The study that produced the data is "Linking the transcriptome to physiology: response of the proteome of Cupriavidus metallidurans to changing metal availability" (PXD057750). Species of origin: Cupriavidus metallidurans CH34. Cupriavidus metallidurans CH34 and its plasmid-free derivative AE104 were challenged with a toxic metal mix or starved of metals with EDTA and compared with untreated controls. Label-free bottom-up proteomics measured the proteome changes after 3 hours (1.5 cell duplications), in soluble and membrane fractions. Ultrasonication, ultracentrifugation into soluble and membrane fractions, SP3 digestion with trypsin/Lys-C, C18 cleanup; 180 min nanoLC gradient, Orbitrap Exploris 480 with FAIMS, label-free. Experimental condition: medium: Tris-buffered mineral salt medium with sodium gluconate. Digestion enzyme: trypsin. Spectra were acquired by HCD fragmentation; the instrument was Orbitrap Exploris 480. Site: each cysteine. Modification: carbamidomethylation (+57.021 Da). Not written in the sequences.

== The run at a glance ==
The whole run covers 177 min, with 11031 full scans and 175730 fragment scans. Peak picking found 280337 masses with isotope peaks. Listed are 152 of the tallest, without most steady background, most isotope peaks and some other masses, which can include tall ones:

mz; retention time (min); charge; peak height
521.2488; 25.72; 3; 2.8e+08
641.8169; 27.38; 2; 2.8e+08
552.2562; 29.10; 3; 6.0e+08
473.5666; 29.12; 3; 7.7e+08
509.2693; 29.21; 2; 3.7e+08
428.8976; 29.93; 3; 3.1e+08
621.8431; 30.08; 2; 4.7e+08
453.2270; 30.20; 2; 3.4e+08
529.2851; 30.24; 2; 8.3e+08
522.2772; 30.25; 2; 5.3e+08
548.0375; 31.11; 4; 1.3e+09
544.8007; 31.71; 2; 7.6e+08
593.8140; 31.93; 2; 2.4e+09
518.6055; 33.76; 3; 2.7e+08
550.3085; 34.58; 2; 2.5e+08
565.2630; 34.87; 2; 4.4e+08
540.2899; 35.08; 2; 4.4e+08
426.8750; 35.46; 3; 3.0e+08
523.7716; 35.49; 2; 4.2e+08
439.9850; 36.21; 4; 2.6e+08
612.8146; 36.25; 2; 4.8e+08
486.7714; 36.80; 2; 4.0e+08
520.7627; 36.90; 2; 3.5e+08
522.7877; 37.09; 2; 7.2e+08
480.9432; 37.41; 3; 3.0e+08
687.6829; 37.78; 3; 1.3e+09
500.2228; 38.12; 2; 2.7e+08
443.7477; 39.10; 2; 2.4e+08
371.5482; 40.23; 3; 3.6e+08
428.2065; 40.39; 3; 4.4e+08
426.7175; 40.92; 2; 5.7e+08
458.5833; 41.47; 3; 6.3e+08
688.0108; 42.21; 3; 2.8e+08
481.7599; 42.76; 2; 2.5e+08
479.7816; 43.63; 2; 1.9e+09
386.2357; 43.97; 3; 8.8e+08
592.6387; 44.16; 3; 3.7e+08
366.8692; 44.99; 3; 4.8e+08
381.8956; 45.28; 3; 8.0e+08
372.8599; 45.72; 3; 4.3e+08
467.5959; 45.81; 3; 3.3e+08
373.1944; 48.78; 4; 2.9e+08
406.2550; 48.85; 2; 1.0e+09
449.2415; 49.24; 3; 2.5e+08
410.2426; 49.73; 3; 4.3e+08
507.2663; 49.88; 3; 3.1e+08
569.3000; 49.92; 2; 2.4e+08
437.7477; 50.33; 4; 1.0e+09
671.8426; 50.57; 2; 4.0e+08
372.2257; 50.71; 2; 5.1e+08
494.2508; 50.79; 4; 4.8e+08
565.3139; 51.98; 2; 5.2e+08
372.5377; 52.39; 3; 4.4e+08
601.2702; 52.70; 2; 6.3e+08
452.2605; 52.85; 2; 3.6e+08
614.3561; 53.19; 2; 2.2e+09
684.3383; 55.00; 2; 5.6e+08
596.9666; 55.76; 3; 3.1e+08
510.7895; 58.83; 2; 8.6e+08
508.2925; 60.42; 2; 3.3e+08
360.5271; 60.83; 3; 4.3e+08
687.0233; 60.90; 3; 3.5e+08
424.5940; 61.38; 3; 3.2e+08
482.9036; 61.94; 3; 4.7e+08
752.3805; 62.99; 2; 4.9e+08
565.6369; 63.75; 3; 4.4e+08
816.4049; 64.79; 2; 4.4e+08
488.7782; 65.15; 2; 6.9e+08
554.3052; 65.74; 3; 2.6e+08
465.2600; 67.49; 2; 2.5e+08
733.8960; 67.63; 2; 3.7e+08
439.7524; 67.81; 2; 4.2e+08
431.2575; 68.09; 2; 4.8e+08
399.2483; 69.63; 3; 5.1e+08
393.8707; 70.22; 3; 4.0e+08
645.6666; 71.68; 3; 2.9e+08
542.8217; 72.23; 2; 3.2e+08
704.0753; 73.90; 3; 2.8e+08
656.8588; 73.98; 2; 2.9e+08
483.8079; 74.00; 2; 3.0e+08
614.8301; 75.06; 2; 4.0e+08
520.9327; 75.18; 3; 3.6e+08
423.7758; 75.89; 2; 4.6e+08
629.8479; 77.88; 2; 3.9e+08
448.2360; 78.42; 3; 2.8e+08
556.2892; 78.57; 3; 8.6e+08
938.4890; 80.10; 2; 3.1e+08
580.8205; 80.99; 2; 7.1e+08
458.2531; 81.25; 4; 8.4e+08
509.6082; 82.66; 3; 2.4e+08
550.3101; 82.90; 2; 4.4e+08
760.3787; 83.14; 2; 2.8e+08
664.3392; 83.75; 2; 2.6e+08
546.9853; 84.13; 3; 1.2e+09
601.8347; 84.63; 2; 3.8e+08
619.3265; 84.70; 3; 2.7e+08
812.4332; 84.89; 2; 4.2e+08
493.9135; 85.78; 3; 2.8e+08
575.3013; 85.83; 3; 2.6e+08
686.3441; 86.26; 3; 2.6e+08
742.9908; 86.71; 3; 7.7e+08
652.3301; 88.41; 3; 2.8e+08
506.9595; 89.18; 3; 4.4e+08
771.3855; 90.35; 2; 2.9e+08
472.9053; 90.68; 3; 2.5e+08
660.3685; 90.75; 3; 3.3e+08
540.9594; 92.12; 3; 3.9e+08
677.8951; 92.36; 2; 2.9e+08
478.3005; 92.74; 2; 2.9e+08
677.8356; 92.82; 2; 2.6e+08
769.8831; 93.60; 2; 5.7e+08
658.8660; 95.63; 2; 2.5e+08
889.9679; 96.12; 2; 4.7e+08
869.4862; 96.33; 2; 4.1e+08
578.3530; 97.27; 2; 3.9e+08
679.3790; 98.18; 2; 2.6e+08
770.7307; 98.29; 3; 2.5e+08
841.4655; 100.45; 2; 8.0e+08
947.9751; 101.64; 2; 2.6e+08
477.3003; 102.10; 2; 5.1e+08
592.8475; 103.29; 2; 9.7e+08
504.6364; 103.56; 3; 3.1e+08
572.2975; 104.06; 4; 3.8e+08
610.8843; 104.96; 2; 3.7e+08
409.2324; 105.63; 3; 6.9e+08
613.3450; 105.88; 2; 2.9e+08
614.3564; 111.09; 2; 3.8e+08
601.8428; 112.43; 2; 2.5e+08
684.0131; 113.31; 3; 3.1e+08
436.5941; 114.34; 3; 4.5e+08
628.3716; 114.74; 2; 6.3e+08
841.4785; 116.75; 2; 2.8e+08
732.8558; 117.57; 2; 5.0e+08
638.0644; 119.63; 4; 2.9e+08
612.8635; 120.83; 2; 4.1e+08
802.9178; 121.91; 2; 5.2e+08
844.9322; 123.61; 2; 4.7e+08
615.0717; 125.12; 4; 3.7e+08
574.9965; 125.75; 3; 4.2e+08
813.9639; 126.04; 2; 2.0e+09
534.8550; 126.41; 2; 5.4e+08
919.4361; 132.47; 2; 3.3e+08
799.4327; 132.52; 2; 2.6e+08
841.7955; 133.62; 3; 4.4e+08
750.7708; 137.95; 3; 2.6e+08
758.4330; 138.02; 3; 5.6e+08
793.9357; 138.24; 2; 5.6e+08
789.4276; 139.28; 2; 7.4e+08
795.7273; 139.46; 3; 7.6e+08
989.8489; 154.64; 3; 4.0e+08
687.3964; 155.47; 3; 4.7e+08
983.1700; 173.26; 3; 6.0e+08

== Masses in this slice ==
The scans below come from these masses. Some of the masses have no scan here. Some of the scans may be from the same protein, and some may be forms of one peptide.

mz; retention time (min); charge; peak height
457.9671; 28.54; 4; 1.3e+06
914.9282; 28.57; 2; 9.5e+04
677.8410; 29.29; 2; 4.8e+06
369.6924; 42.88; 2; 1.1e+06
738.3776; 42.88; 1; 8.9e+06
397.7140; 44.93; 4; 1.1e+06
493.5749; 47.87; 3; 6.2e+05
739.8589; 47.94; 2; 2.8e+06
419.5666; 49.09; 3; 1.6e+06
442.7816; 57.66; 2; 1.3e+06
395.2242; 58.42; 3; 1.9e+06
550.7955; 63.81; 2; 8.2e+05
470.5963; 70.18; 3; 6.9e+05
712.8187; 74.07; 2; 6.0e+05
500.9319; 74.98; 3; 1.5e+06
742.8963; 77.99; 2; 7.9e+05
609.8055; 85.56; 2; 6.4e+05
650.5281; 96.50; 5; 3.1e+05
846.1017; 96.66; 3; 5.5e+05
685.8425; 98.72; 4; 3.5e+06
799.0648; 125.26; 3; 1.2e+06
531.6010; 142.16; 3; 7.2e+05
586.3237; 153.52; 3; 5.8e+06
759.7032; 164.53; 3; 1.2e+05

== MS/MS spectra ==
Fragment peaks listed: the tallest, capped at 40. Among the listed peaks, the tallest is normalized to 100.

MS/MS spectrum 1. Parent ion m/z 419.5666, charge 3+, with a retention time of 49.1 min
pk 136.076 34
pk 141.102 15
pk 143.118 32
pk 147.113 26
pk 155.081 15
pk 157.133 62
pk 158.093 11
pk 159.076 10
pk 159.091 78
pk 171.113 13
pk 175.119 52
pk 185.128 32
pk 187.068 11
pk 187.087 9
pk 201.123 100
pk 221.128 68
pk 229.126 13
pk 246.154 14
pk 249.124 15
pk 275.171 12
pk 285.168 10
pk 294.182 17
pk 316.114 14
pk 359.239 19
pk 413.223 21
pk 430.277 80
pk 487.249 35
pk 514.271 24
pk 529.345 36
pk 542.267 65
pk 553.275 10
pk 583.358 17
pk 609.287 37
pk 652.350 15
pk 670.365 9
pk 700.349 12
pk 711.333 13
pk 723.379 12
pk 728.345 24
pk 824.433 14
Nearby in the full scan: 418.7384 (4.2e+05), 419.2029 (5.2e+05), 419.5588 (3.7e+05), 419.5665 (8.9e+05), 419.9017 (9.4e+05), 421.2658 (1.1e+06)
Peak annotations: 175.119 (y1+ +R), 246.154 (y2+ +A), 359.239 (y3+ +L), 430.277 (y4+ +A), 529.345 (y5+ +V), 285.168 (b2+ +RQ), 413.223 (b3+ +Q), 542.267 (b4+ +E), 728.345 (b5+ +W), 158.093 (y1-NH3+), 229.126 (y2-NH3+), 514.271 (a4+), 700.349 (a5+), 159.091 (imm(W))
Candidate: RQQEWVALAR [99%]
Protein: Lipoprotein (Rmet_0185, Q1LS05)

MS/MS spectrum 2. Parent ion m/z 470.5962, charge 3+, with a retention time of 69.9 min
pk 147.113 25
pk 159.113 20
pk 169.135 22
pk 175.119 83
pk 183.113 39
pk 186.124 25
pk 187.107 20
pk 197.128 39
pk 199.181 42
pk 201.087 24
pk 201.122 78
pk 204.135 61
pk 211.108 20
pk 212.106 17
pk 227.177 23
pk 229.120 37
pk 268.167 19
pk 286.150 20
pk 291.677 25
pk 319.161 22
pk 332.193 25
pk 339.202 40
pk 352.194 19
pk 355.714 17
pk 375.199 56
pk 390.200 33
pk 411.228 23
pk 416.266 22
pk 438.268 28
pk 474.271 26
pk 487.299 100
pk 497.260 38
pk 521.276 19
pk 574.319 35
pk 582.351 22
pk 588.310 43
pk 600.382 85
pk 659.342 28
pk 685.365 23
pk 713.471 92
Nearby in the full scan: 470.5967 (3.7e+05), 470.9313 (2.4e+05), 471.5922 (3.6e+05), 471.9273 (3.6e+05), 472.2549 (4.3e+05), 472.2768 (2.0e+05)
Peak annotations: 175.119 (y1+ +R), 375.199 (y3+ +AE), 474.271 (y4+ +V), 588.310 (y5+ +N), 659.342 (y6+ +A), 197.128 (b2+ +VP), 438.268 (b5+ +VAA), 286.150 (y2-H2O+), 169.135 (a2+), 268.167 (int(PVA)), 339.202 (int(PVAA))
Candidate: VPVAAIAEANVAER [95%]
Protein: DNA polymerase III subunit gamma/tau (dnaX, Q1LLG8)

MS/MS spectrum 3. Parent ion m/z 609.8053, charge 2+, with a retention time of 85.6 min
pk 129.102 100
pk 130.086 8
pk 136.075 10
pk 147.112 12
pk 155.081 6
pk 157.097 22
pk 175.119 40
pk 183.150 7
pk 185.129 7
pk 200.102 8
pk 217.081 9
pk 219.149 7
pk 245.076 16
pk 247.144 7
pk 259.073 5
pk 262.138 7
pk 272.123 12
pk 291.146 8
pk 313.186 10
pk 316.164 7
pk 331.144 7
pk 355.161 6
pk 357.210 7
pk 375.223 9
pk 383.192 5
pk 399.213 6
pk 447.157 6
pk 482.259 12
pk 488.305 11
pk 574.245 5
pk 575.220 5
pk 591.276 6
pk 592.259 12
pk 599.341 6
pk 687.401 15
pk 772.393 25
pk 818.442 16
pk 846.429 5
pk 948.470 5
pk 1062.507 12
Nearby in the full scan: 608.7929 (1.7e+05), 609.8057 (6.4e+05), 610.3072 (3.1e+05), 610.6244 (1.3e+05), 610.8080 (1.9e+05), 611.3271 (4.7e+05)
Peak annotations: 147.112 (y1+ +K), 262.138 (y2+ +D), 375.223 (y3+ +L), 488.305 (y4+ +L), 687.401 (y6+ +AQ), 818.442 (y7+ +M), 1062.507 (y9+ +DE), 157.097 (b2+ +GV), 272.123 (b3+ +D), 130.086 (y1-NH3+), 357.210 (y3-H2O+), 599.341 (y5-NH3+), 129.102 (a2+), 200.102 (int(AQ)), 217.081 (int(DE-CO)), 245.076 (int(DE)), 313.186 (int(AQL)), 331.144 (int(MAQ))
Candidate: GVDEMAQLLDK [99%]
Protein: DNA polymerase III subunit gamma/tau (dnaX, Q1LLG8)

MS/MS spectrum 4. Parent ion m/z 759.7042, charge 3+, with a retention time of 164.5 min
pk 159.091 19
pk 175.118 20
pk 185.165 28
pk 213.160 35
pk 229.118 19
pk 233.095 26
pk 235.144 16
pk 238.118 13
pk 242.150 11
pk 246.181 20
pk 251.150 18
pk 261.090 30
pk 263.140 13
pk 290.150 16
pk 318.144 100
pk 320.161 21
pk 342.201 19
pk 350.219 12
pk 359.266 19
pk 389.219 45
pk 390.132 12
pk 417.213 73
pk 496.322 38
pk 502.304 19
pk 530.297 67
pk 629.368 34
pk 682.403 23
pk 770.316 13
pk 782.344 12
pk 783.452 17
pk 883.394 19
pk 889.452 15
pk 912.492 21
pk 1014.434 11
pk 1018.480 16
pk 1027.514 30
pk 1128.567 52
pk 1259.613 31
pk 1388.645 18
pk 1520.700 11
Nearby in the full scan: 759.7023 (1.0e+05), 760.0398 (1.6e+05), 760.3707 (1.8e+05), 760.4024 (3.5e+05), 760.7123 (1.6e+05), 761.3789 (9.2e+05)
Peak annotations: no ion series assigned
Candidate: none found

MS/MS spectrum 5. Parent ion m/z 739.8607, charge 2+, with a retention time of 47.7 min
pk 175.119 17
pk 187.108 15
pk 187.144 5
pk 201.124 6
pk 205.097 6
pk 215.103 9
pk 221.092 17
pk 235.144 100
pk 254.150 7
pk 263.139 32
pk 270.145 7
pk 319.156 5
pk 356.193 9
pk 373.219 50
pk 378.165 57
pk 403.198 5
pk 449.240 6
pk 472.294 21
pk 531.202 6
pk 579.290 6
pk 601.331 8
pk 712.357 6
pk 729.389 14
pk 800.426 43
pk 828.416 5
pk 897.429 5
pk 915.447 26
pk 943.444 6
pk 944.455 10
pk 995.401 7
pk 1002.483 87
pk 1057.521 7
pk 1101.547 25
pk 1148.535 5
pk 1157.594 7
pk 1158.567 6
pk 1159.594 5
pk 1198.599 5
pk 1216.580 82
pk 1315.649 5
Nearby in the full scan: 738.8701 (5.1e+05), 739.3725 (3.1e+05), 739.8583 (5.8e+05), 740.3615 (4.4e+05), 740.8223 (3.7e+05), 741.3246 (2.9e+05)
Peak annotations: 175.119 (y1+ +R), 373.219 (y3+ +PT), 601.331 (y5+ +EV), 729.389 (y6+ +Q), 800.426 (y7+ +A), 915.447 (y8+ +D), 1002.483 (y9+ +S), 1101.547 (y10+ +V), 1216.580 (y11+ +D), 1315.649 (y12+ +V), 263.139 (b2+ +YV), 378.165 (b3+ +D), 356.193 (y3-NH3+), 712.357 (y6-NH3+), 235.144 (a2+), 187.108 (int(VS)), 215.103 (int(VD))
Candidate: YVDVSDAQEVPTR [99%]
Protein: Lipoprotein (Rmet_0185, Q1LS05)

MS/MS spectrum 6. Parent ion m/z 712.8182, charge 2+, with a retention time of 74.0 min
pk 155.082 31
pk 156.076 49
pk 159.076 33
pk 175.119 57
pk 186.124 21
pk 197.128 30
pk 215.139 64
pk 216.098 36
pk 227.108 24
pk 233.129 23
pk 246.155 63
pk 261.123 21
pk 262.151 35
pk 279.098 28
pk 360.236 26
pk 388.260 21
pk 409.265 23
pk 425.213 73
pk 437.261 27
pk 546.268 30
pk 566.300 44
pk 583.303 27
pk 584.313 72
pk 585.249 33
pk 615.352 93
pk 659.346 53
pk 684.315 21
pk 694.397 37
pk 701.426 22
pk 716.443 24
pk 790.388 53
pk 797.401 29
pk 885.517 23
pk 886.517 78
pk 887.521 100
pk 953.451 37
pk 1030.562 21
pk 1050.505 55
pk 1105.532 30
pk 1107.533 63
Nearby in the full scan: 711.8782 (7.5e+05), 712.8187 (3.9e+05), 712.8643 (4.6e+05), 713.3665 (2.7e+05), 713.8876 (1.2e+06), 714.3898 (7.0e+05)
Peak annotations: 175.119 (y1+ +R), 246.155 (y2+ +A), 546.268 (y5+ +NAD), 659.346 (y6+ +L), 790.388 (y7+ +M), 953.451 (y8+ +Y), 1050.505 (y9+ +P), 1107.533 (y10+ +G), 159.076 (a2+)
Candidate: DAMGPYMLNADAR [99%]
Protein: Lipoprotein (Rmet_0185, Q1LS05)

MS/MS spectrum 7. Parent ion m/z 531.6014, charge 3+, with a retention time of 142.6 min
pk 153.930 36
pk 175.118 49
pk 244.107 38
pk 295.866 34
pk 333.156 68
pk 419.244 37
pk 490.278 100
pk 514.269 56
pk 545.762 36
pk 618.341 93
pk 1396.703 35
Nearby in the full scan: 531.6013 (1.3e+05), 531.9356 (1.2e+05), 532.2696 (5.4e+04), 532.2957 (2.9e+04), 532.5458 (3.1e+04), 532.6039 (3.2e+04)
Peak annotations: 175.118 (y1+ +R), 419.244 (y3+ +LM), 490.278 (y4+ +A), 618.341 (y5+ +Q), 333.156 (b3+ +FQG), 244.107 (int(GW))
Candidate: FQGWIEDVQALMR [90%]
Protein: Lipoprotein (Rmet_0185, Q1LS05)

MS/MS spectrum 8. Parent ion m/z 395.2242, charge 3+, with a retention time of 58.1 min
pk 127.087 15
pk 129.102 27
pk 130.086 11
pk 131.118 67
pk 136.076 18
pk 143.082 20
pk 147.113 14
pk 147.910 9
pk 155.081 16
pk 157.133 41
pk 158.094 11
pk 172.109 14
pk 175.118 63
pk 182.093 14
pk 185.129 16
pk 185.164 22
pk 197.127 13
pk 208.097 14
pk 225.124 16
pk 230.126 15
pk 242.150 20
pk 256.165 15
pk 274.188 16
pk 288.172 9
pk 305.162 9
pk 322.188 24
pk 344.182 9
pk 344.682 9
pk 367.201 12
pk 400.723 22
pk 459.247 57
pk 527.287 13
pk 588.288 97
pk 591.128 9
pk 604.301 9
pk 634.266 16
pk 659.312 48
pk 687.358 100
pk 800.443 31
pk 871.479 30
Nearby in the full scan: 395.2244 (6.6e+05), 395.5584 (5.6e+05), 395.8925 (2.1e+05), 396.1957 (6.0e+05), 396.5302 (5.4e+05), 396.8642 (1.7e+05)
Peak annotations: 175.118 (y1+ +R), 322.188 (y2+ +F), 459.247 (y3+ +H), 230.126 (y3++), 588.288 (y4+ +E), 687.358 (y5+ +V), 344.182 (y5++), 800.443 (y6+ +L), 400.723 (y6++), 871.479 (y7+ +A), 242.150 (b2+ +LQ), 158.094 (y1-NH3+), 305.162 (y2-NH3+), 225.124 (b2-NH3+), 367.201 (b4-NH3+), 143.082 (int(AA)), 157.133 (int(AL-CO)), 185.129 (int(AL)), 256.165 (int(AAL))
Candidate: LQAALVEHFR [99%]
Protein: DNA polymerase III subunit gamma/tau (dnaX, Q1LLG8)

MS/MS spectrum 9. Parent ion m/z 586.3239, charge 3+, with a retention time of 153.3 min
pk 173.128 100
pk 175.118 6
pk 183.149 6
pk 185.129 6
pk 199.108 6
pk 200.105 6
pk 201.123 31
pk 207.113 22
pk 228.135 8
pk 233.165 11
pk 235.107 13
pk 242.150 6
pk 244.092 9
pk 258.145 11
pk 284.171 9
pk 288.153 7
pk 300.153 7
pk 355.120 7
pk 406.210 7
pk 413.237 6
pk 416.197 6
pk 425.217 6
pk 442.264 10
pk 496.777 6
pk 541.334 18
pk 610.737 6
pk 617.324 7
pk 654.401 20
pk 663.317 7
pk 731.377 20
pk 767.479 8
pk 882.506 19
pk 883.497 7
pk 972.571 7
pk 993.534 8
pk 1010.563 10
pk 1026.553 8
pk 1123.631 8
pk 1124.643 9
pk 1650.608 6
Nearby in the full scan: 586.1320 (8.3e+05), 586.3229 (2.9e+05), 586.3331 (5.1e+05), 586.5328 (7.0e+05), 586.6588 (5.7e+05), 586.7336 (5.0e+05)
Peak annotations: 284.171 (y2+ +HK), 654.401 (y6+), 767.479 (y7+ +L), 882.506 (y8+ +D), 1010.563 (y9+ +Q), 1123.631 (y10+ +L), 201.123 (b2+ +SL), 288.153 (b3+ +S), 993.534 (y9-NH3+), 496.777 (y9-H2O++), 173.128 (a2+), 185.129 (int(AL)), 200.105 (int(AGA)), 207.113 (int(SF-CO)), 235.107 (int(SF)), 242.150 (int(LQ)), 244.092 (int(QD)), 258.145 (int(LGS)), 1124.643 (y10+ isotope)
Candidate: SLSFAGALQDLGSLLHK [99%]
Protein: DNA polymerase III subunit gamma/tau (dnaX, Q1LLG8)

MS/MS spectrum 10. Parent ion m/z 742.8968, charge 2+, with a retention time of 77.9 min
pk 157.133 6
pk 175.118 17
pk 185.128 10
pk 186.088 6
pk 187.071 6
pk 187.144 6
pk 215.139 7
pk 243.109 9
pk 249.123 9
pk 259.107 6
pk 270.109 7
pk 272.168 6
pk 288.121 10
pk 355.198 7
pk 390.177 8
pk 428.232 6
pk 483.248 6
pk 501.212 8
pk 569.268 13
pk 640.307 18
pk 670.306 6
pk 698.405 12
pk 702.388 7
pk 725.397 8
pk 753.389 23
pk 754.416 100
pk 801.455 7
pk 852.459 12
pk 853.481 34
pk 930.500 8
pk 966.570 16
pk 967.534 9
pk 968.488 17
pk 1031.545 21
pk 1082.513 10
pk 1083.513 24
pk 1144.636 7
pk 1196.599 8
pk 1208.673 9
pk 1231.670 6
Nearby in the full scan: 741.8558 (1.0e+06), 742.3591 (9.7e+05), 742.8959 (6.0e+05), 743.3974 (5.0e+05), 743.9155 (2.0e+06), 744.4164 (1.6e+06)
Peak annotations: 175.118 (y1+ +R), 272.168 (y2+ +P), 754.416 (y7+), 853.481 (y8+ +V), 966.570 (y9+ +I), 1208.673 (y12+ +GGQ), 259.107 (b2-H2O+), 501.212 (b5-H2O+), 1196.599 (b12-NH3+), 249.123 (a2+), 186.088 (int(GQ)), 243.109 (int(GGQ)), 355.198 (int(PGSI)), 390.177 (int(FGGQ))
Candidate: EFGGQIVPGSIQPR [90%]
Protein: DNA polymerase III subunit gamma/tau (dnaX, Q1LLG8)

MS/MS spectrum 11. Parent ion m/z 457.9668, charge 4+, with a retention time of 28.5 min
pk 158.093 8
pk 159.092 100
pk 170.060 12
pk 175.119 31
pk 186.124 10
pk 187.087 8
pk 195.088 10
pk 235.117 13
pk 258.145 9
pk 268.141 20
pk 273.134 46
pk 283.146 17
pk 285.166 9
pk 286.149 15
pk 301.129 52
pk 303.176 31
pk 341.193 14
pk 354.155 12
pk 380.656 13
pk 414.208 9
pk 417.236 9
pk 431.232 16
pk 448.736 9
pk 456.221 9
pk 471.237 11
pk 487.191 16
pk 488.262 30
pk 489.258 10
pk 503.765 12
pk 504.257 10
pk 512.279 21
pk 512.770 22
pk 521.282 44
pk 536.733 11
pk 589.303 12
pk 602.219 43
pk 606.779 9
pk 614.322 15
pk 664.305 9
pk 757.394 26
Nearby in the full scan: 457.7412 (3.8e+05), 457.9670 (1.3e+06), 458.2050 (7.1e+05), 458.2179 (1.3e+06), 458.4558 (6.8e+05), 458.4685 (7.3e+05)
Peak annotations: 175.119 (y1+ +R), 303.176 (y2+ +Q), 431.232 (y3+ +Q), 488.262 (y4+ +G), 589.303 (y5+ +T), 757.394 (y7+ +PA), 521.282 (y9++ +QR), 614.322 (y10++ +W), 301.129 (b2+ +HY), 487.191 (b4+ +AD), 602.219 (b5+ +D), 536.733 (b8++ +WQR), 158.093 (y1-NH3+), 285.166 (y2-H2O+), 286.149 (y2-NH3+), 414.208 (y3-NH3+), 471.237 (y4-NH3+), 448.736 (y8-NH3++), 512.279 (y9-H2O++), 512.770 (y9-NH3++), 354.155 (b3-H2O+), 273.134 (a2+), 159.092 (imm(W))
Candidate: HYADDWQRPATGQQR [99%]
Protein: Lipoprotein (Rmet_0185, Q1LS05)

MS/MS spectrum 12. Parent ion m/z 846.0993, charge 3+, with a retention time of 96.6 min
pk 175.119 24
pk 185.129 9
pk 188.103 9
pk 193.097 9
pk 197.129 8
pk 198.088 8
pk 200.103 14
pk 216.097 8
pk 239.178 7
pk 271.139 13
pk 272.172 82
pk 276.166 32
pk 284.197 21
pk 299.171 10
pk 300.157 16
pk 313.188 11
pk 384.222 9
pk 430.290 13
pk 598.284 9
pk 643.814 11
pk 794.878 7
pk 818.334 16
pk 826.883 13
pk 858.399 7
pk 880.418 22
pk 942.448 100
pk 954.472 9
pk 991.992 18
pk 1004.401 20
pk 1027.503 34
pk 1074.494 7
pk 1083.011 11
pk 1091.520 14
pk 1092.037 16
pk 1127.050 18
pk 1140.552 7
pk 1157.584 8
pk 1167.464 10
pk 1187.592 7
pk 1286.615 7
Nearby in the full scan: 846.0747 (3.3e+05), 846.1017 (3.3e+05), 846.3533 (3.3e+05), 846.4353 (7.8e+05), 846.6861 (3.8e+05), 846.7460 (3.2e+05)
Peak annotations: 175.119 (y1+ +R), 430.290 (y3+ +VR), 1157.584 (y9+), 1286.615 (y10+ +E), 643.814 (y10++), 858.399 (y14++), 942.448 (y16++ +PA), 991.992 (y17++ +V), 1027.503 (y18++ +A), 1091.520 (y19++ +Q), 1127.050 (y20++ +A), 284.197 (b3+ +VAL), 954.472 (y8-NH3+), 1140.552 (y9-NH3+), 1083.011 (y19-NH3++), 185.129 (int(AL)), 197.129 (int(VP)), 200.103 (int(AQ)), 271.139 (int(AQA)), 299.171 (int(QAV)), 313.188 (int(LAQ)), 384.222 (int(ALAQ)), 598.284 (int(PASVQD))
Candidate: VALAQAVPASVQDEWPEAEDVRR [90%]
Protein: DNA polymerase III subunit gamma/tau (dnaX, Q1LLG8)

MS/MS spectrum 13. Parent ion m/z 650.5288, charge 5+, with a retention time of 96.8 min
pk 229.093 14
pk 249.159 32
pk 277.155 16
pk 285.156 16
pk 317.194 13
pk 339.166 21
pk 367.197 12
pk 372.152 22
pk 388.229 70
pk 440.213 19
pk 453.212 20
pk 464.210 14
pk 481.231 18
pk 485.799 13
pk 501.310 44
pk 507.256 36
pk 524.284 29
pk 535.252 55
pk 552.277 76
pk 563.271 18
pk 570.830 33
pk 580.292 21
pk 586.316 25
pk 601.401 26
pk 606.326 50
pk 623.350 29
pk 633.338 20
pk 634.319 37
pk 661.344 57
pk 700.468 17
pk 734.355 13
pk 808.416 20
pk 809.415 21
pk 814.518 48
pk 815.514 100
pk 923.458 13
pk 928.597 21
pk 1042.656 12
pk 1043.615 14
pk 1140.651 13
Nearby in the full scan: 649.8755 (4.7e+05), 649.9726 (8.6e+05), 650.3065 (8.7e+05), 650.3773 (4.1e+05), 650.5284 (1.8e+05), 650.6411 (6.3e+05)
Peak annotations: no ion series assigned
Candidate: unassigned

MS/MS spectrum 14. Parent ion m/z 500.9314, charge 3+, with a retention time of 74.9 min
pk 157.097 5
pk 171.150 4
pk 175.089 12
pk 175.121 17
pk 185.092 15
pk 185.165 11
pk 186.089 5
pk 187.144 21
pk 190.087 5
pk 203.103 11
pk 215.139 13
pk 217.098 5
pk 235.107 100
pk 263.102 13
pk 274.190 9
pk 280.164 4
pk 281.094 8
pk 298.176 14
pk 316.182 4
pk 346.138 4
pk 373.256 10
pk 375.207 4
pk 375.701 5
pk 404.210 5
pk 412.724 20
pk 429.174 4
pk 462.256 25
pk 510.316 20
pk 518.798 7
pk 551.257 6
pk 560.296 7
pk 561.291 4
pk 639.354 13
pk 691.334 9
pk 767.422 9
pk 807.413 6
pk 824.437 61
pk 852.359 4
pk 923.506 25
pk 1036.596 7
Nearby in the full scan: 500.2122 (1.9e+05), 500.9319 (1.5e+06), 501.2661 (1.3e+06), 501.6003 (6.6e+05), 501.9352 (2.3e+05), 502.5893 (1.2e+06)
Peak annotations: 175.121 (y1+ +R), 274.190 (y2+ +V), 373.256 (y3+ +V), 510.316 (y4+ +H), 639.354 (y5+ +E), 767.422 (y6+ +Q), 824.437 (y7+ +G), 412.724 (y7++), 923.506 (y8+ +V), 462.256 (y8++), 1036.596 (y9+ +L), 518.798 (y9++), 263.102 (b2+ +DF), 375.207 (y6-H2O++), 375.701 (y6-NH3++), 807.413 (y7-NH3+), 404.210 (y7-NH3++), 346.138 (b3-H2O+), 235.107 (a2+), 157.097 (int(VG)), 185.092 (int(TT-H2O)), 186.089 (int(GQ)), 187.144 (int(TL-CO)), 203.103 (int(TT)), 215.139 (int(TL))
Candidate: DFTTLVGQEHVVR [99%]
Protein: DNA polymerase III subunit gamma/tau (dnaX, Q1LLG8)

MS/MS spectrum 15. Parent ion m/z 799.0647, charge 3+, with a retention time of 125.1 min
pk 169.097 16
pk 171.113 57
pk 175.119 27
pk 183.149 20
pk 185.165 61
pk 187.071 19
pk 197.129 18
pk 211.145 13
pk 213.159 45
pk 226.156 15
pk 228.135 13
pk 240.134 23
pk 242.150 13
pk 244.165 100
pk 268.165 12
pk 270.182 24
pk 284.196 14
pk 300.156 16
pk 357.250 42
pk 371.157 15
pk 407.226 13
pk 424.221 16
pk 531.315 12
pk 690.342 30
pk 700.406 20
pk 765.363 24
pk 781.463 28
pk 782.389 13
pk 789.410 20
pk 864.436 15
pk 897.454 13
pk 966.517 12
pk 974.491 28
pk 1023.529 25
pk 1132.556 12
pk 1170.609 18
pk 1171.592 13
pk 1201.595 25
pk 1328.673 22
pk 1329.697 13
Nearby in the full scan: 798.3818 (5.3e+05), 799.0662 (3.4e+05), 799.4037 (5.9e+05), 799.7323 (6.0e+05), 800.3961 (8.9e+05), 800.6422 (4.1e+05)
Peak annotations: 175.119 (y1+ +R), 690.342 (y6+), 789.410 (y7+ +V), 974.491 (y9+ +GQ), 1132.556 (y11+ +SA), 187.071 (b2+ +DA), 300.156 (b3+ +L)
Candidate: DALSLTDQAIAYSAGQVSEEAVR as its M+1 isotope [90%]
Protein: DNA polymerase III subunit gamma/tau (dnaX, Q1LLG8)

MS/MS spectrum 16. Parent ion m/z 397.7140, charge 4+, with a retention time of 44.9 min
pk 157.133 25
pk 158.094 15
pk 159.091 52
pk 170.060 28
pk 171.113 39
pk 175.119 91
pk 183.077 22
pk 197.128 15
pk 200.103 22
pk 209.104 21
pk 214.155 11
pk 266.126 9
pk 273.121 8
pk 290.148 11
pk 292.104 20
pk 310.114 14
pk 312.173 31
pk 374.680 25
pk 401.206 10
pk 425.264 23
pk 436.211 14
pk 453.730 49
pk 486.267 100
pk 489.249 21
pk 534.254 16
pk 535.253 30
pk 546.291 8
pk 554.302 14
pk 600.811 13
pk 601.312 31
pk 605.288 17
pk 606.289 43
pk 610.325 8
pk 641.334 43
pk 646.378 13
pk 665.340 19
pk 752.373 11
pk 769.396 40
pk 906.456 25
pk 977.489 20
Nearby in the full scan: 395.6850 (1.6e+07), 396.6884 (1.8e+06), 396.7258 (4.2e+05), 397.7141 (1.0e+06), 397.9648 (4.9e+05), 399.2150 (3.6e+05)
Peak annotations: 175.119 (y1+ +R), 312.173 (y2+ +H), 425.264 (y3+ +L), 554.302 (y4+ +E), 641.334 (y5+ +S), 769.396 (y6+ +Q), 906.456 (y7+ +H), 453.730 (y7++), 977.489 (y8+ +A), 489.249 (y8++), 171.113 (b2+ +GL), 158.094 (y1-NH3+), 752.373 (y6-NH3+), 600.811 (y10-H2O++), 601.312 (y10-NH3++), 665.340 (y11-NH3++), 214.155 (a3+), 200.103 (int(AQ)), 209.104 (int(AH)), 266.126 (int(HQ))
Candidate: GLAQQLAHQSELHR [99%]
Protein: DNA polymerase III subunit gamma/tau (dnaX, Q1LLG8)

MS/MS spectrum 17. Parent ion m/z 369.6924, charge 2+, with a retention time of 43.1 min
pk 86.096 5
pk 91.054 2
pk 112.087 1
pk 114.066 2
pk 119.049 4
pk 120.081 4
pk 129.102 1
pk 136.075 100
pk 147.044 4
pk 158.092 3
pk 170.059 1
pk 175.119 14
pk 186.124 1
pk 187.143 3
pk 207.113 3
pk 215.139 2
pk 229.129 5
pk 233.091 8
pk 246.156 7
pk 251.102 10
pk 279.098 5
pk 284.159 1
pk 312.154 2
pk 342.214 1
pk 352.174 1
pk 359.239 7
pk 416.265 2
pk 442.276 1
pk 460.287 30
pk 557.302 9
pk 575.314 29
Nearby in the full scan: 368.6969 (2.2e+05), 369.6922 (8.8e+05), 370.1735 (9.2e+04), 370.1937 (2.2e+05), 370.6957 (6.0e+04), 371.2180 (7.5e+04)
Peak annotations: 575.314 (y6+), 251.102 (b2+ +YS), 129.102 (y1-H2O+), 186.124 (y2-H2O+), 557.302 (y6-H2O+), 233.091 (b2-H2O+), 86.096 (imm(L/I)), 136.075 (imm(Y))
Candidate: YSNGLGK [85%]
Protein: ABC-type transporter, periplasmic component: NitT family (nasF, Q1LRR3)

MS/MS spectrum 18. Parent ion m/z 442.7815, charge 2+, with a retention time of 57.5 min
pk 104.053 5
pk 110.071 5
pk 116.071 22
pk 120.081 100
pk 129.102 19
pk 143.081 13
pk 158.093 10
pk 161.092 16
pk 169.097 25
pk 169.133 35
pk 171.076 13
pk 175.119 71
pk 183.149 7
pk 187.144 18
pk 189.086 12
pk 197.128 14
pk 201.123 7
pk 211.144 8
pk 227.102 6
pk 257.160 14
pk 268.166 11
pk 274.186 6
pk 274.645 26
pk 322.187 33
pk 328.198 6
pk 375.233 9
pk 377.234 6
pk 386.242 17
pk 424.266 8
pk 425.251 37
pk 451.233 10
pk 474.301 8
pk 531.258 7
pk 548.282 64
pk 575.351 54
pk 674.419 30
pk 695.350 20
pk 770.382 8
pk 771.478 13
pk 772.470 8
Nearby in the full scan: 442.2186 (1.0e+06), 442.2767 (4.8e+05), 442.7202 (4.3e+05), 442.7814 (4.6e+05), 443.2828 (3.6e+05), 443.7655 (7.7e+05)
Peak annotations: 175.119 (y1+ +R), 375.233 (y3+ +LS), 474.301 (y4+ +V), 575.351 (y5+ +T), 674.419 (y6+ +V), 771.478 (y7+ +P), 386.242 (y7++), 211.144 (b2+ +IP), 158.093 (y1-NH3+), 377.234 (y7-H2O++), 183.149 (a2+)
Candidate: IPVTVLSR [95%]
Protein: DNA polymerase III subunit gamma/tau (dnaX, Q1LLG8)

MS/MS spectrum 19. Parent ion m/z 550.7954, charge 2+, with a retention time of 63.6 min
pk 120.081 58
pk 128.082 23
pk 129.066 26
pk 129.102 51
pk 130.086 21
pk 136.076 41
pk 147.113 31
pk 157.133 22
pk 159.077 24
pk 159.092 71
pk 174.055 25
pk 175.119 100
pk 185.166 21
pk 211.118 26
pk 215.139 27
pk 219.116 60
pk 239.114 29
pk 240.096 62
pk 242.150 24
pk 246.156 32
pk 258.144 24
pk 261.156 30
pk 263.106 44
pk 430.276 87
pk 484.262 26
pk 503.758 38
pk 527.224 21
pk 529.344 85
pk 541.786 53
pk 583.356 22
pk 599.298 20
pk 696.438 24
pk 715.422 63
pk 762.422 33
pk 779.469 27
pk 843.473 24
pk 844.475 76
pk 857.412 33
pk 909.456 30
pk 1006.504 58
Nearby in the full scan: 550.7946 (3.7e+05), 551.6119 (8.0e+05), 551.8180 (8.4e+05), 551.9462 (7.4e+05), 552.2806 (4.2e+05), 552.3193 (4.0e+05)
Against scan 1, this peptide measures about 156.10 Da lighter. Shared peaks include that scan's y1+, y2+, y4+ and y5+.
Peak annotations: 175.119 (y1+ +R), 246.156 (y2+ +A), 430.276 (y4+ +AL), 529.344 (y5+ +V), 715.422 (y6+ +W), 239.114 (b2-H2O+), 240.096 (b2-NH3+), 541.786 (parent-H2O++), 159.092 (imm(W))
Candidate: QQEWVALAR [99%]
Protein: Lipoprotein (Rmet_0185, Q1LS05)

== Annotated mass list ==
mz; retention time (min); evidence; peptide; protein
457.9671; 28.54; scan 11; HYADDWQRPATGQQR; Lipoprotein (Q1LS05)
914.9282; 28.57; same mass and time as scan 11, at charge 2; HYADDWQRPATGQQR; Lipoprotein (Q1LS05)
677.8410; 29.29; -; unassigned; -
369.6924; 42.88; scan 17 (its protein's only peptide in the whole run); YSNGLGK; nasF (rests on one peptide)
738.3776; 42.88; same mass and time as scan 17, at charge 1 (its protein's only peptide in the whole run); YSNGLGK; nasF (rests on one peptide)
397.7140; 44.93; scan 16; GLAQQLAHQSELHR; dnaX
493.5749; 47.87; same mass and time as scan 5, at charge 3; YVDVSDAQEVPTR; Lipoprotein (Q1LS05)
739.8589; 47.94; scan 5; YVDVSDAQEVPTR; Lipoprotein (Q1LS05)
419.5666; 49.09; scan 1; RQQEWVALAR; Lipoprotein (Q1LS05)
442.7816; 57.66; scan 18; IPVTVLSR; dnaX
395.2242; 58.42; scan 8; LQAALVEHFR; dnaX
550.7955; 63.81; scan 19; QQEWVALAR; Lipoprotein (Q1LS05)
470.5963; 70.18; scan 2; VPVAAIAEANVAER; dnaX
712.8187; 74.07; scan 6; DAMGPYMLNADAR; Lipoprotein (Q1LS05)
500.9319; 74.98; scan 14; DFTTLVGQEHVVR; dnaX
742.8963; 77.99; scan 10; EFGGQIVPGSIQPR; dnaX
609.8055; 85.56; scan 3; GVDEMAQLLDK; dnaX
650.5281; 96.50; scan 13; unassigned; -
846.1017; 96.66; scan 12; VALAQAVPASVQDEWPEAEDVRR; dnaX
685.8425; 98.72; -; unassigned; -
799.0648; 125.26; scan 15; DALSLTDQAIAYSAGQVSEEAVR as its M+1 isotope; dnaX
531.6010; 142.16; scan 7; FQGWIEDVQALMR; Lipoprotein (Q1LS05)
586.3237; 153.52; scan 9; SLSFAGALQDLGSLLHK; dnaX
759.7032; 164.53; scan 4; unassigned; -

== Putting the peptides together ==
- Scans 1, 5, 6, 7, 11 and 19: 6 peptides of Lipoprotein (Rmet_0185, Q1LS05). These scans cover residues 110-122, 249-261, 268-277, 295-309 and 337-349 of its 359 residues.
- Scans 2, 3, 8, 9, 10, 12, 14, 15, 16 and 18: 10 peptides of DNA polymerase III subunit gamma/tau (dnaX, Q1LLG8). These scans cover residues 14-26, 105-115, 167-174, 221-243, 280-319, 687-700, 710-733 and 780-793 of its 795 residues.